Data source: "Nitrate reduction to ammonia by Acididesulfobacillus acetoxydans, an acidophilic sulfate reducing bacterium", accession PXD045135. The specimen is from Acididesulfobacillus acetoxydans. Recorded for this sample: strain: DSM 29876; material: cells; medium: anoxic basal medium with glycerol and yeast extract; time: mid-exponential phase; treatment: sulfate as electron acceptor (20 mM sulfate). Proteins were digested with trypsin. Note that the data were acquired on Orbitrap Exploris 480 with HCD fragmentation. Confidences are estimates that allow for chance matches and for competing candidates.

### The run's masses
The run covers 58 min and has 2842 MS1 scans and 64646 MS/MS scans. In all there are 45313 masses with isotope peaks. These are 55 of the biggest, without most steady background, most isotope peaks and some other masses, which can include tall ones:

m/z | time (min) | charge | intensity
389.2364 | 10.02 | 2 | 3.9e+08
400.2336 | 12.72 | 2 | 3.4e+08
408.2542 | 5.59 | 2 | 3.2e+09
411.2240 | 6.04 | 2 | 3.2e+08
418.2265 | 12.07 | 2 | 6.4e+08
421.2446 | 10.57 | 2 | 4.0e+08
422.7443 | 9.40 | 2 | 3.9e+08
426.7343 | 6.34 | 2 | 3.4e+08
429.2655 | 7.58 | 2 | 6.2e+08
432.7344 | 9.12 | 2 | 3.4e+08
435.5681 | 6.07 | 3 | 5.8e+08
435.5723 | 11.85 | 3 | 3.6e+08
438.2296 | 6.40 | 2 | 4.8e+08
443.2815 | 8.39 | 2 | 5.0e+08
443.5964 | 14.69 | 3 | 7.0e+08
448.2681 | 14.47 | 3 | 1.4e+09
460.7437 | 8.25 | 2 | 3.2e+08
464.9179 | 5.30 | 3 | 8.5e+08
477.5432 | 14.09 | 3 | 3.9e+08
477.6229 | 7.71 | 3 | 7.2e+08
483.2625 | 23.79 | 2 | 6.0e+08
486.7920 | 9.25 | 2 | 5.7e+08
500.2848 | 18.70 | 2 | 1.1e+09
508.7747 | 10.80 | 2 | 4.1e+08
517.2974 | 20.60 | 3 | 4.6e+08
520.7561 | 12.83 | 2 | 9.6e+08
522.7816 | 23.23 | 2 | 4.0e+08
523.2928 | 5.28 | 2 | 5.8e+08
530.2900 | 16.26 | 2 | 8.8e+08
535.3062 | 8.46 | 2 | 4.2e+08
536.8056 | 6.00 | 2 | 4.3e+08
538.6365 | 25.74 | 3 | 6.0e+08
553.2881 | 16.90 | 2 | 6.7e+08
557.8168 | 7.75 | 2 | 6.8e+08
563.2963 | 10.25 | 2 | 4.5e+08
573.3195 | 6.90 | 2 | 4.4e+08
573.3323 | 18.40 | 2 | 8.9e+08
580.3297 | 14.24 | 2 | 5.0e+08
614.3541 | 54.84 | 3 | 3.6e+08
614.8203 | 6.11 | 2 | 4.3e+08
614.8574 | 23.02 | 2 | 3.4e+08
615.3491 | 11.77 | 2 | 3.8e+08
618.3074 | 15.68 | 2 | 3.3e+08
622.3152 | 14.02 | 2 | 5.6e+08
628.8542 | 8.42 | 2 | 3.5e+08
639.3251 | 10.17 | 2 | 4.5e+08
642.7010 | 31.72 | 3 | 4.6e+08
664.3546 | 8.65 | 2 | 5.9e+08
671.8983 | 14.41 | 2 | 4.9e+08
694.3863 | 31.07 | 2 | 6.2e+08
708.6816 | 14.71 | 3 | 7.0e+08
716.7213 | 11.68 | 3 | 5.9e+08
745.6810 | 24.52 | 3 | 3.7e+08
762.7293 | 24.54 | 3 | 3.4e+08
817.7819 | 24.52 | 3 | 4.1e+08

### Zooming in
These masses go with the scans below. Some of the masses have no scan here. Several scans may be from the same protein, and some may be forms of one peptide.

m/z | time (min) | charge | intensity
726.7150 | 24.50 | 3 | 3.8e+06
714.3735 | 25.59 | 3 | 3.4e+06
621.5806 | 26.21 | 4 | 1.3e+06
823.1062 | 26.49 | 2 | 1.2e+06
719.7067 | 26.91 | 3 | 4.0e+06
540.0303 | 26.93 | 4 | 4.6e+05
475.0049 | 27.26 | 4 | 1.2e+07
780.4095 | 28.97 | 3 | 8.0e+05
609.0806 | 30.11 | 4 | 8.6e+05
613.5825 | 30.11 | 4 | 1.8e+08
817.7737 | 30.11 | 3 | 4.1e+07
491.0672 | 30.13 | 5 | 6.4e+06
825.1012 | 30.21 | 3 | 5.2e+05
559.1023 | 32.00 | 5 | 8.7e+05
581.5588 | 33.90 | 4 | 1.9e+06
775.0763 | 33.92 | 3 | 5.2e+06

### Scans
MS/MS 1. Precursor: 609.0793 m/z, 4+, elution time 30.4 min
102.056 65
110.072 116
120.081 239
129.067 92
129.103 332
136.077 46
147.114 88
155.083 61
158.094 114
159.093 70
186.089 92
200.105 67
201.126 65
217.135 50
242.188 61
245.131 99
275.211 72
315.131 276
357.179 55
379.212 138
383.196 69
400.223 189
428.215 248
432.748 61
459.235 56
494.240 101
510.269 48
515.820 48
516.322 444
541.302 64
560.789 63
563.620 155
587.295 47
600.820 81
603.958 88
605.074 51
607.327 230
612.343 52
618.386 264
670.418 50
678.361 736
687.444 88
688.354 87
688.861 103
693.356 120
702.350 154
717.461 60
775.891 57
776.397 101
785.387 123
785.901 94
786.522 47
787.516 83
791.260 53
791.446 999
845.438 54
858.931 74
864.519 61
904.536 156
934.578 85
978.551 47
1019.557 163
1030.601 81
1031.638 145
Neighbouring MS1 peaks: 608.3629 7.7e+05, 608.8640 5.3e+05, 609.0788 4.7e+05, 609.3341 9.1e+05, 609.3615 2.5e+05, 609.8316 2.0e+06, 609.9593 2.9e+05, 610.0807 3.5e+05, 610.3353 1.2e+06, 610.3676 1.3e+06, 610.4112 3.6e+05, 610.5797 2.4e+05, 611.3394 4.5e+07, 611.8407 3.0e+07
Top candidate: TPKLDELEHGPWPS(-18.01)FVTEIKK (35%); else other (65%)
Marked peaks: {"147.11": "y1+", "275.21": "y2+", "618.39": "y5+", "717.46": "y6+", "864.52": "y7+", "1030.60": "y9+", "560.79": "b10++", "702.35": "b12++", "785.39": "b14++", "858.93": "b15++", "129.10": "y1-H2O+", "693.36": "b12-H2O++", "776.40": "b14-H2O++", "102.06": "immonium E", "110.07": "immonium H", "120.08": "immonium F", "159.09": "immonium W"}

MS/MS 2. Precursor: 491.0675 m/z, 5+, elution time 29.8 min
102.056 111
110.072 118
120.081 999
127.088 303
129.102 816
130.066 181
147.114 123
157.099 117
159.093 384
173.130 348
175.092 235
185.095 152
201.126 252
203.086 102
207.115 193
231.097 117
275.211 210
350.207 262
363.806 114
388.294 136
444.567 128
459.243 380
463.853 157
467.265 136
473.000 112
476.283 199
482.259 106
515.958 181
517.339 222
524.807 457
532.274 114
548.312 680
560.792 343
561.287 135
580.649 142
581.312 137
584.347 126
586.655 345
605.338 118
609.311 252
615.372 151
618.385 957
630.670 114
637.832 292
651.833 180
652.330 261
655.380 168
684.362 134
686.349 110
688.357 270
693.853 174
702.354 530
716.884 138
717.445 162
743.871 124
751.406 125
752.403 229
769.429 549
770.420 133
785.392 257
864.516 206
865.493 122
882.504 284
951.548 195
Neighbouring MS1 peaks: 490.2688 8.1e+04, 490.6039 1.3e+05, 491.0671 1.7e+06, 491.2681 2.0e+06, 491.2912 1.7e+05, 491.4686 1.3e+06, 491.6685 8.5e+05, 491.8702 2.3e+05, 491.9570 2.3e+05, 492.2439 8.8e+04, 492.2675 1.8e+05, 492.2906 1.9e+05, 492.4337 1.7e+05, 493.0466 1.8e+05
Top candidate: TPKLDELEHGPWPSFVTEIKK (99%)
Marked peaks: {"147.11": "y1+", "275.21": "y2+", "388.29": "y3+", "517.34": "y4+", "618.39": "y5+", "717.45": "y6+", "864.52": "y7+", "951.55": "y8+", "476.28": "y8++", "524.81": "y9++", "350.21": "y9+++", "684.36": "b6+", "532.27": "b9++", "560.79": "b10++", "609.31": "b11++", "702.35": "b12++", "129.10": "y1-H2O+", "467.27": "y8-H2O++", "785.39": "b14-H2O++", "157.10": "internal PS-CO", "173.13": "internal VT-CO", "185.10": "internal PS", "201.13": "internal VT", "231.10": "internal TE", "102.06": "immonium E", "110.07": "immonium H", "120.08": "immonium F", "159.09": "immonium W"}

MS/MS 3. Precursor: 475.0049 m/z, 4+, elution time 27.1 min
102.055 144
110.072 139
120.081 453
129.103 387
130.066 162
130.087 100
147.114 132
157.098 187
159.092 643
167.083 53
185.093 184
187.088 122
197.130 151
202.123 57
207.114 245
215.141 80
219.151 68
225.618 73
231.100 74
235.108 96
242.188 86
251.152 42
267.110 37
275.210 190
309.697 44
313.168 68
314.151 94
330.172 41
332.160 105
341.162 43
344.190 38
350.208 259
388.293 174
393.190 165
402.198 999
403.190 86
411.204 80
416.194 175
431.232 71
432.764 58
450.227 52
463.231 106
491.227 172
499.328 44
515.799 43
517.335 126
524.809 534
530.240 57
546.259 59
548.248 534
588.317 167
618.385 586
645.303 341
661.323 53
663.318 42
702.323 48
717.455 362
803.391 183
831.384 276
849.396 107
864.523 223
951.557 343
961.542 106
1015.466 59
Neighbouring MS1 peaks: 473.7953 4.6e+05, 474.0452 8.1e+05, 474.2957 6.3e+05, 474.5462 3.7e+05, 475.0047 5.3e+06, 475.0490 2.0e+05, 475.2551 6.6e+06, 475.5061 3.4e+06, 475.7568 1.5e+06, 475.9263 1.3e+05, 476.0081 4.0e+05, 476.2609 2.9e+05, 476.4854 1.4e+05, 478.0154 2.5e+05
Against scan 2, this peptide measures about 554.31 Da lighter. Recurring here: scan 2's y3+, y4+, y5+, y6+, y7+, y8+, y9++ and y9+++. Shifted by that mass, divided by the ion's charge: scan 2's b11++ to 332.16 (b6++ here).
Top candidate: ELEHGPWPSFVTEIKK (99%)
Marked peaks: {"147.11": "y1+", "275.21": "y2+", "388.29": "y3+", "517.34": "y4+", "618.39": "y5+", "309.70": "y5++", "717.46": "y6+", "864.52": "y7+", "432.76": "y7++", "951.56": "y8+", "524.81": "y9++", "350.21": "y9+++", "663.32": "b6+", "332.16": "b6++", "849.40": "b7+", "129.10": "y1-H2O+", "130.09": "y1-NH3+", "499.33": "y4-H2O+", "515.80": "y9-H2O++", "491.23": "b4-H2O+", "548.25": "b5-H2O+", "645.30": "b6-H2O+", "831.38": "b7-H2O+", "416.19": "b7-H2O++", "1015.47": "b9-H2O+", "102.06": "a1+", "215.14": "a2+", "157.10": "internal PS-CO", "167.08": "internal PS-H2O", "185.09": "internal PS", "207.11": "internal SF-CO", "231.10": "internal TE", "235.11": "internal SF", "242.19": "internal IK", "267.11": "internal EH", "341.16": "internal GPW", "431.23": "internal PSFV", "661.32": "internal PSFVTE", "110.07": "immonium H", "120.08": "immonium F", "159.09": "immonium W"}

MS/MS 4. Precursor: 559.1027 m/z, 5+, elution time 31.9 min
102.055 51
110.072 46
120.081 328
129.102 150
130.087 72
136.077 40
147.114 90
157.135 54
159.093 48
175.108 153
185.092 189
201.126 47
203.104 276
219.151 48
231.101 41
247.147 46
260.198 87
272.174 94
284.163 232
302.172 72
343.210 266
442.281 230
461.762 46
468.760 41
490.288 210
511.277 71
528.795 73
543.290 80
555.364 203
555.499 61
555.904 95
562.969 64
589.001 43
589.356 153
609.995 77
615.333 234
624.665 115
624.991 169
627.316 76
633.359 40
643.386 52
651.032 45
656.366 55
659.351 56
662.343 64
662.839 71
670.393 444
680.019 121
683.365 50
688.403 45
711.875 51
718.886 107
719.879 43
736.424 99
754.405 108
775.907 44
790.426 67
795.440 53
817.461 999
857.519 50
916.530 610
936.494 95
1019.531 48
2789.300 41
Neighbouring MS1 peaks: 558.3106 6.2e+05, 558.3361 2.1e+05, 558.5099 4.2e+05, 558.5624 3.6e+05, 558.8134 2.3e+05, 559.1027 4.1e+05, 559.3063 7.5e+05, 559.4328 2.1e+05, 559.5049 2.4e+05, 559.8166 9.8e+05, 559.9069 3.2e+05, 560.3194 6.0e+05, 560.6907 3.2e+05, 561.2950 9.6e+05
Top candidate: PDKKTPKLDELEHGPWPSFVTEIK (90%)
Marked peaks: {"147.11": "y1+", "260.20": "y2+", "490.29": "y4+", "589.36": "y5+", "736.42": "y6+", "633.36": "b11++", "511.28": "b13+++", "936.49": "b16++", "624.67": "b16+++", "129.10": "y1-H2O+", "130.09": "y1-NH3+", "1019.53": "b18-H2O++", "185.09": "a2+", "555.50": "p-H2O^5", "102.06": "immonium E", "110.07": "immonium H", "120.08": "immonium F", "159.09": "immonium W"}
Likely also present: TTVFDLVAPR (2+), giving b2+ 203.10, y2+ 272.17, b3+ 302.17, y3+ 343.21, y4+ 442.28, y5+ 555.36, y6+ 670.39, y7+ 817.46, y8+ 916.53

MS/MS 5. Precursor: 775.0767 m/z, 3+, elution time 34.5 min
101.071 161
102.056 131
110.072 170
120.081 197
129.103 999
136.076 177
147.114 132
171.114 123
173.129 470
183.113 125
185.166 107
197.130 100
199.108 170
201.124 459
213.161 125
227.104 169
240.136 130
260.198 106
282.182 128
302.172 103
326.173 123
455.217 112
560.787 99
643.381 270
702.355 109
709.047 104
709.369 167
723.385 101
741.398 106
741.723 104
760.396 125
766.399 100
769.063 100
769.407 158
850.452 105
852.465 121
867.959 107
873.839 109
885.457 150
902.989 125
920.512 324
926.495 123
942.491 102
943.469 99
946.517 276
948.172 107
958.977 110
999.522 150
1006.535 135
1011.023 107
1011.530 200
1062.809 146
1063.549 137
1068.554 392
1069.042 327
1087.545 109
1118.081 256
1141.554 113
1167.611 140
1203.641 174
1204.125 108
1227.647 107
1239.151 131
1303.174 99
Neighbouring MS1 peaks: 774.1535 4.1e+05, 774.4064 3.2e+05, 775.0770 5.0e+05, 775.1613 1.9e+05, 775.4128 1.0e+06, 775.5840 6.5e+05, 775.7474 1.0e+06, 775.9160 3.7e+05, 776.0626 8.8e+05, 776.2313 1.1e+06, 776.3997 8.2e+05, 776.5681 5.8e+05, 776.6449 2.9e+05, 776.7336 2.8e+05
Against scan 2, the neutral mass is about 128.09 Da lighter. The peaks in common include scan 2's b10++, b12++ and y1+. Shifted by that mass: scan 2's y3+ to 260.20 (y2+ here).
Top candidate: TPKLDELEHGPWPSFVTEIK (90%)
Marked peaks: {"147.11": "y1+", "260.20": "y2+", "920.51": "y8+", "1203.64": "y10+", "199.11": "b2+", "926.50": "b8+", "1063.55": "b9+", "560.79": "b10++", "702.36": "b12++", "129.10": "y1-H2O+", "958.98": "b17-H2O++", "171.11": "a2+", "769.06": "p-H2O+++", "102.06": "immonium E", "110.07": "immonium H", "120.08": "immonium F"}

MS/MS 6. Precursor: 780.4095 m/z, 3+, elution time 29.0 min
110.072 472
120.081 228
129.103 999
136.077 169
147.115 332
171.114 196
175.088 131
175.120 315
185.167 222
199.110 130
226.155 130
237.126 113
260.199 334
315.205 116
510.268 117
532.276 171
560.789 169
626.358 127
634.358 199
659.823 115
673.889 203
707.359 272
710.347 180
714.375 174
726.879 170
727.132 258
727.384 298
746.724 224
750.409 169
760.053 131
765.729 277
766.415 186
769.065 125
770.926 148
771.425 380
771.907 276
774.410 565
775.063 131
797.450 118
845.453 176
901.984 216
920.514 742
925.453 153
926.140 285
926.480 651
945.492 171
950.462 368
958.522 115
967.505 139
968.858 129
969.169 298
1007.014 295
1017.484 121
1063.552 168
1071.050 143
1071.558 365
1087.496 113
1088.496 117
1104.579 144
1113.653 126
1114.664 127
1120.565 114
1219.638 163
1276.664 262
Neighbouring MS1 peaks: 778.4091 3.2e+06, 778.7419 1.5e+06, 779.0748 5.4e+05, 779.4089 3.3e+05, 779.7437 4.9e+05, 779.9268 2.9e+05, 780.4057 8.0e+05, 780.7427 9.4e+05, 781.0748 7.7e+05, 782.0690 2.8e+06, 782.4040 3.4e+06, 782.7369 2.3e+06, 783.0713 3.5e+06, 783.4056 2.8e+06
Compared with scan 5, this peptide measures about 16.00 Da heavier. Shared peaks include that scan's b2+, b8+, b9+, b10++, y1+, y2+ and y8+. Shifted by that mass, divided by the ion's charge: scan 5's b12++ to 710.35, y10+ to 1219.64.
Top candidate: TPKLDELEHGPW(+15.99)PSFVTEIK (70%); else other (30%)
Marked peaks: {"147.12": "y1+", "260.20": "y2+", "920.51": "y8+", "1219.64": "y10+", "1276.66": "y11+", "707.36": "y12++", "950.46": "y16++", "1007.01": "y17++", "1071.05": "y18++", "714.38": "y18+++", "746.72": "y19+++", "199.11": "b2+", "797.45": "b7+", "926.48": "b8+", "1063.55": "b9+", "532.28": "b9++", "1120.57": "b10+", "560.79": "b10++", "710.35": "b12++", "925.45": "b16++", "129.10": "y1-H2O+", "1104.58": "y9-H2O+", "171.11": "a2+", "774.41": "p-H2O+++", "226.16": "internal PK", "110.07": "immonium H", "120.08": "immonium F"}

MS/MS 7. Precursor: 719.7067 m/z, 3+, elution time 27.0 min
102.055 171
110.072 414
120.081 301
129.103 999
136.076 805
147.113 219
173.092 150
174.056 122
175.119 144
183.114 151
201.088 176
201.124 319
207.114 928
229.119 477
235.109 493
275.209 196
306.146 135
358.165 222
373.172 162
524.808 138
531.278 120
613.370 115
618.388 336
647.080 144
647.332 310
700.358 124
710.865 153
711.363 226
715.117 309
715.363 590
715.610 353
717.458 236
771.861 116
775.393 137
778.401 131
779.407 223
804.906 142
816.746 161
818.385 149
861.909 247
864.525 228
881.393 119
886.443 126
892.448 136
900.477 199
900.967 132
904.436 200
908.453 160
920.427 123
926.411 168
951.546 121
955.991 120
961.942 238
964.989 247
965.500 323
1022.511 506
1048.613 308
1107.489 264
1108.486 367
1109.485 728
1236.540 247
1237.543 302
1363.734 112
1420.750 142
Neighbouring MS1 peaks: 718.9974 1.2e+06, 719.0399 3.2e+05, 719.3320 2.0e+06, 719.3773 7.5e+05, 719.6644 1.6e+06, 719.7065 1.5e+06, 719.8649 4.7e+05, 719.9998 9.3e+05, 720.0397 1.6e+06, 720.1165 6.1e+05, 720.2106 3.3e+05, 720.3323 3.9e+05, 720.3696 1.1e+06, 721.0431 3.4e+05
Relative to scan 3, the neutral mass is about 260.11 Da heavier. The peaks in common include scan 3's y1+, y2+, y5+, y6+, y7+, y8+ and y9++. Shifted by that mass: scan 3's b7+ to 1109.49 (b9+ here).
Top candidate: LDELEHGPW(+31.99)PSFVTEIKK (90%)
Marked peaks: {"147.11": "y1+", "275.21": "y2+", "618.39": "y5+", "717.46": "y6+", "864.53": "y7+", "951.55": "y8+", "1048.61": "y9+", "524.81": "y9++", "1363.73": "y11+", "1420.75": "y12+", "710.87": "y12++", "779.41": "y13++", "900.48": "y15++", "964.99": "y16++", "1022.51": "y17++", "229.12": "b2+", "358.17": "b3+", "1109.49": "b9+", "129.10": "y1-H2O+", "955.99": "y16-H2O++", "201.12": "a2+", "102.06": "immonium E", "110.07": "immonium H", "120.08": "immonium F", "711.36": "y12++ 13C"}

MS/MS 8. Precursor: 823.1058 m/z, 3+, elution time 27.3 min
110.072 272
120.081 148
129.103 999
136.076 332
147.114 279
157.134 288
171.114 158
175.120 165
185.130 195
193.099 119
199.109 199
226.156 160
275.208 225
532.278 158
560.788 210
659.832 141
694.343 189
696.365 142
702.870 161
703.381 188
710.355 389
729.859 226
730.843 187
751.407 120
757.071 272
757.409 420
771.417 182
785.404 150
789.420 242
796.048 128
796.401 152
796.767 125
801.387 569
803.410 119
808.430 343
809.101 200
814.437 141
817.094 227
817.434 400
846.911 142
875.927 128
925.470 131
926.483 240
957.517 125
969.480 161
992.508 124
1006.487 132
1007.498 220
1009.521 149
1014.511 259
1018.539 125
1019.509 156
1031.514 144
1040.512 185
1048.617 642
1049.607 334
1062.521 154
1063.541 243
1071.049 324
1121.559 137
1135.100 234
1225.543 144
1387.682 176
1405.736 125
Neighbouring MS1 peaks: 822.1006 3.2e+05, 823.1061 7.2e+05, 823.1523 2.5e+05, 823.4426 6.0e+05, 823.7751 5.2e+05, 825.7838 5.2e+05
Against scan 2, the neutral mass is about 15.99 Da heavier. Shared peaks include that scan's b9++, b10++, y1+ and y2+. Shifted by that mass, divided by the ion's charge: that scan's b12++ to 710.36.
Top candidate: TPKLDELEHGPW(+15.99)PSFVTEIKK (70%); else other (30%)
Marked peaks: {"147.11": "y1+", "275.21": "y2+", "1048.62": "y9+", "702.87": "y12++", "771.42": "y13++", "1014.51": "y17++", "1071.05": "y18++", "1135.10": "y19++", "757.07": "y19+++", "789.42": "y20+++", "199.11": "b2+", "926.48": "b8+", "1063.54": "b9+", "532.28": "b9++", "560.79": "b10++", "710.36": "b12++", "875.93": "b15++", "925.47": "b16++", "1040.51": "b18++", "129.10": "y1-H2O+", "1031.51": "b18-H2O++", "171.11": "a2+", "817.09": "p-H2O+++", "817.43": "p-NH3+++", "110.07": "immonium H", "120.08": "immonium F", "757.41": "y19+++ 13C"}

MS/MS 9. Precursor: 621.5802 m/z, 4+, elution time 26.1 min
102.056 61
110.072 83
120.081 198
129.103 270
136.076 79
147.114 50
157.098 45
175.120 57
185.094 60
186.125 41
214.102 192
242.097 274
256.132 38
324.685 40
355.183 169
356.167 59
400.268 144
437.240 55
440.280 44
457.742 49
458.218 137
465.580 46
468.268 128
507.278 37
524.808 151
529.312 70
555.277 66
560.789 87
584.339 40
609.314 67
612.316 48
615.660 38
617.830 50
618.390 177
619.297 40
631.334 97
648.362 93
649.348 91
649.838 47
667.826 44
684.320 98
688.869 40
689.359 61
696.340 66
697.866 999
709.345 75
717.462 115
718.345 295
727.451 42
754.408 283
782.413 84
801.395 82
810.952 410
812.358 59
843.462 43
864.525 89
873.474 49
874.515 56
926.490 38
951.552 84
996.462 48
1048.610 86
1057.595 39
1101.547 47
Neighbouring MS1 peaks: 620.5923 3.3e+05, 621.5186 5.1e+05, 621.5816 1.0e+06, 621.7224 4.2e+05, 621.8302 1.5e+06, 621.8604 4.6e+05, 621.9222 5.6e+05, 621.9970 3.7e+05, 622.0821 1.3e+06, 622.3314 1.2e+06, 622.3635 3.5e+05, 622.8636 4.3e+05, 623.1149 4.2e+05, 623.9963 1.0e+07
Compared with scan 2, this peptide measures about 31.99 Da heavier. Recurring here: that scan's b10++, b11++, y1+, y5+, y6+, y7+, y8+ and y9++. Moved by the same mass, divided by the ion's charge: scan 2's b12++ to 718.35.
Top candidate: TPKLDELEHGPW(+31.99)PSFVTEIKK (90%)
Marked peaks: {"147.11": "y1+", "618.39": "y5+", "717.46": "y6+", "864.53": "y7+", "951.55": "y8+", "1048.61": "y9+", "524.81": "y9++", "926.49": "b8+", "355.18": "b9+++", "560.79": "b10++", "609.31": "b11++", "718.35": "b12++", "129.10": "y1-H2O+", "709.35": "b12-H2O++", "801.40": "b14-H2O++", "102.06": "immonium E", "110.07": "immonium H", "120.08": "immonium F"}

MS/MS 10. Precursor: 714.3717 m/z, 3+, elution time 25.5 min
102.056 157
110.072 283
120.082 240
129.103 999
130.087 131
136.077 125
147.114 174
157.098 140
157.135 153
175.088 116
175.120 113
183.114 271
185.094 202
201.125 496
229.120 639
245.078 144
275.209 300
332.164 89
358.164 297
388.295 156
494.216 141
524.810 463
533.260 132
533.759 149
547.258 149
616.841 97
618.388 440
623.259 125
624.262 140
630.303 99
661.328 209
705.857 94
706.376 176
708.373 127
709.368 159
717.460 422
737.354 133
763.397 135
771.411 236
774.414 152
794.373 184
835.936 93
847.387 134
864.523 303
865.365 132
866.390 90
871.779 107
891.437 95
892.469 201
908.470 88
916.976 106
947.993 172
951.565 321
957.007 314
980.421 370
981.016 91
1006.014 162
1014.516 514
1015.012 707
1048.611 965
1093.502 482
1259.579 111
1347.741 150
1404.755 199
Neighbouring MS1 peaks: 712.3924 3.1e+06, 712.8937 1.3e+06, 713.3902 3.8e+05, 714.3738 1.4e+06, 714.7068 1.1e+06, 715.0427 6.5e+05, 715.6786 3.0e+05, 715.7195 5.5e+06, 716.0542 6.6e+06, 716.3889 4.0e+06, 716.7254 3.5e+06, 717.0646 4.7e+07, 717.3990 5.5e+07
Against scan 7, this peptide measures about 16.01 Da lighter. Recurring here: scan 7's y1+, y2+, y5+, y6+, y7+, y8+, y9+ and y9++. Moved by the same mass, divided by the ion's charge: scan 7's b9+ to 1093.50, y11+ to 1347.74, y12+ to 1404.76, y13++ to 771.41, y15++ to 892.47.
Top candidate: LDELEHGPW(+15.99)PSFVTEIKK (75%); else other (25%)
Marked peaks: {"147.11": "y1+", "275.21": "y2+", "388.30": "y3+", "618.39": "y5+", "717.46": "y6+", "864.52": "y7+", "951.57": "y8+", "1048.61": "y9+", "524.81": "y9++", "1347.74": "y11+", "1404.76": "y12+", "771.41": "y13++", "835.94": "y14++", "892.47": "y15++", "957.01": "y16++", "1014.52": "y17++", "229.12": "b2+", "358.16": "b3+", "737.35": "b6+", "794.37": "b7+", "891.44": "b8+", "1093.50": "b9+", "547.26": "b9++", "129.10": "y1-H2O+", "130.09": "y1-NH3+", "616.84": "y10-H2O++", "947.99": "y16-H2O++", "1259.58": "b11-H2O+", "201.13": "a2+", "708.37": "p-H2O+++", "157.10": "internal PS-CO", "185.09": "internal PS", "245.08": "internal DE", "332.16": "internal PSF", "494.22": "internal HGPW(+15.99)", "661.33": "internal PSFVTE", "102.06": "immonium E", "110.07": "immonium H", "120.08": "immonium F", "1015.01": "y17++ 13C"}

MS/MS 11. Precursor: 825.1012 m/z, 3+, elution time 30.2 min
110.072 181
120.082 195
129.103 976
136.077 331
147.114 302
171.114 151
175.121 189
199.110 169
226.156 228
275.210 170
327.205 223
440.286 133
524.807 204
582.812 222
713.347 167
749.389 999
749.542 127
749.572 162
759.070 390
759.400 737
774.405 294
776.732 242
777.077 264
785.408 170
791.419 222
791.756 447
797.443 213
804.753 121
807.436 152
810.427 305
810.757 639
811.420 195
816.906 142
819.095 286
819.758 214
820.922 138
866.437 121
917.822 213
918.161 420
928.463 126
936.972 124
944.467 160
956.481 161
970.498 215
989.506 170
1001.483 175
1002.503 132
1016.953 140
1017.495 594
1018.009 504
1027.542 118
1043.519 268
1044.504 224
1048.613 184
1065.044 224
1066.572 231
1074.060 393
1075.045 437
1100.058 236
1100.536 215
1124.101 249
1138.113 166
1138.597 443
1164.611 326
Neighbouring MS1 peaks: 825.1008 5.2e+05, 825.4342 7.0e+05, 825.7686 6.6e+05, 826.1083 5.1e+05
Top candidate: TPKLDELEHGPWPSFVTEIKK + a sodium ion in place of a proton (+21.982 Da) (site open) (40%); else other (60%)
Marked peaks: {"147.11": "y1+", "275.21": "y2+", "1048.61": "y9+", "524.81": "y9++", "1017.50": "y17++", "1074.06": "y18++", "1138.11": "y19++", "759.07": "y19+++", "791.42": "y20+++", "199.11": "b2+", "327.21": "b3+", "440.29": "b4+", "797.44": "b7+", "713.35": "b12++", "928.46": "b16++", "1043.52": "b18++", "1100.06": "b19++", "129.10": "y1-H2O+", "1065.04": "y18-H2O++", "171.11": "a2+", "819.10": "p-H2O+++", "110.07": "immonium H", "120.08": "immonium F", "759.40": "y19+++ 13C", "791.76": "y20+++ 13C"}

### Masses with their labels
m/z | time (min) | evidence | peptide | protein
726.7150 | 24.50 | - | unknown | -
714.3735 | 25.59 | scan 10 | LDELEHGPW(+15.99)PSFVTEIKK (uncertain) | Sulfite reductase (NADPH) (A0A8S0W6P1), if the peptide is right
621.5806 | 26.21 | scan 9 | TPKLDELEHGPW(+31.99)PSFVTEIKK | Sulfite reductase (NADPH) (A0A8S0W6P1)
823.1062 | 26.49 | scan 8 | TPKLDELEHGPW(+15.99)PSFVTEIKK (uncertain) | Sulfite reductase (NADPH) (A0A8S0W6P1), if the peptide is right
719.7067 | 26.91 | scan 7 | LDELEHGPW(+31.99)PSFVTEIKK | Sulfite reductase (NADPH) (A0A8S0W6P1)
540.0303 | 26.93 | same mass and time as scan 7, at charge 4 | LDELEHGPW(+31.99)PSFVTEIKK | Sulfite reductase (NADPH) (A0A8S0W6P1)
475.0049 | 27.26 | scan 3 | ELEHGPWPSFVTEIKK | Sulfite reductase (NADPH) (A0A8S0W6P1)
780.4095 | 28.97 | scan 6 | TPKLDELEHGPW(+15.99)PSFVTEIK (uncertain) | Sulfite reductase (NADPH) (A0A8S0W6P1), if the peptide is right
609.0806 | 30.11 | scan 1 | TPKLDELEHGPWPS(-18.01)FVTEIKK (only a guess) | Sulfite reductase (NADPH) (A0A8S0W6P1), if the peptide is right
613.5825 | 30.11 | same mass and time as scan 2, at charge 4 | TPKLDELEHGPWPSFVTEIKK | Sulfite reductase (NADPH) (A0A8S0W6P1)
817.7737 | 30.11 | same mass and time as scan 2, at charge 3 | TPKLDELEHGPWPSFVTEIKK | Sulfite reductase (NADPH) (A0A8S0W6P1)
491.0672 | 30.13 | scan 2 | TPKLDELEHGPWPSFVTEIKK | Sulfite reductase (NADPH) (A0A8S0W6P1)
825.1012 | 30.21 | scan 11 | TPKLDELEHGPWPSFVTEIKK with a sodium ion in place of a proton (+21.982 Da) (unlocalised) (only a guess) | Sulfite reductase (NADPH) (A0A8S0W6P1), if the peptide is right
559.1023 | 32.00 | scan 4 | PDKKTPKLDELEHGPWPSFVTEIK | Sulfite reductase (NADPH) (A0A8S0W6P1)
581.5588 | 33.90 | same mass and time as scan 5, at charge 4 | TPKLDELEHGPWPSFVTEIK | Sulfite reductase (NADPH) (A0A8S0W6P1)
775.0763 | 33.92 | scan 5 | TPKLDELEHGPWPSFVTEIK | Sulfite reductase (NADPH) (A0A8S0W6P1)

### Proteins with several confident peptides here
- Scans 2, 3, 4, 5, 7 and 9: 5 peptides of Sulfite reductase (NADPH) (DEACI_0668, A0A8S0W6P1). These scans cover residues 2-26 of its 395 residues. Scans 1, 6, 8, 10 and 11 may belong here too.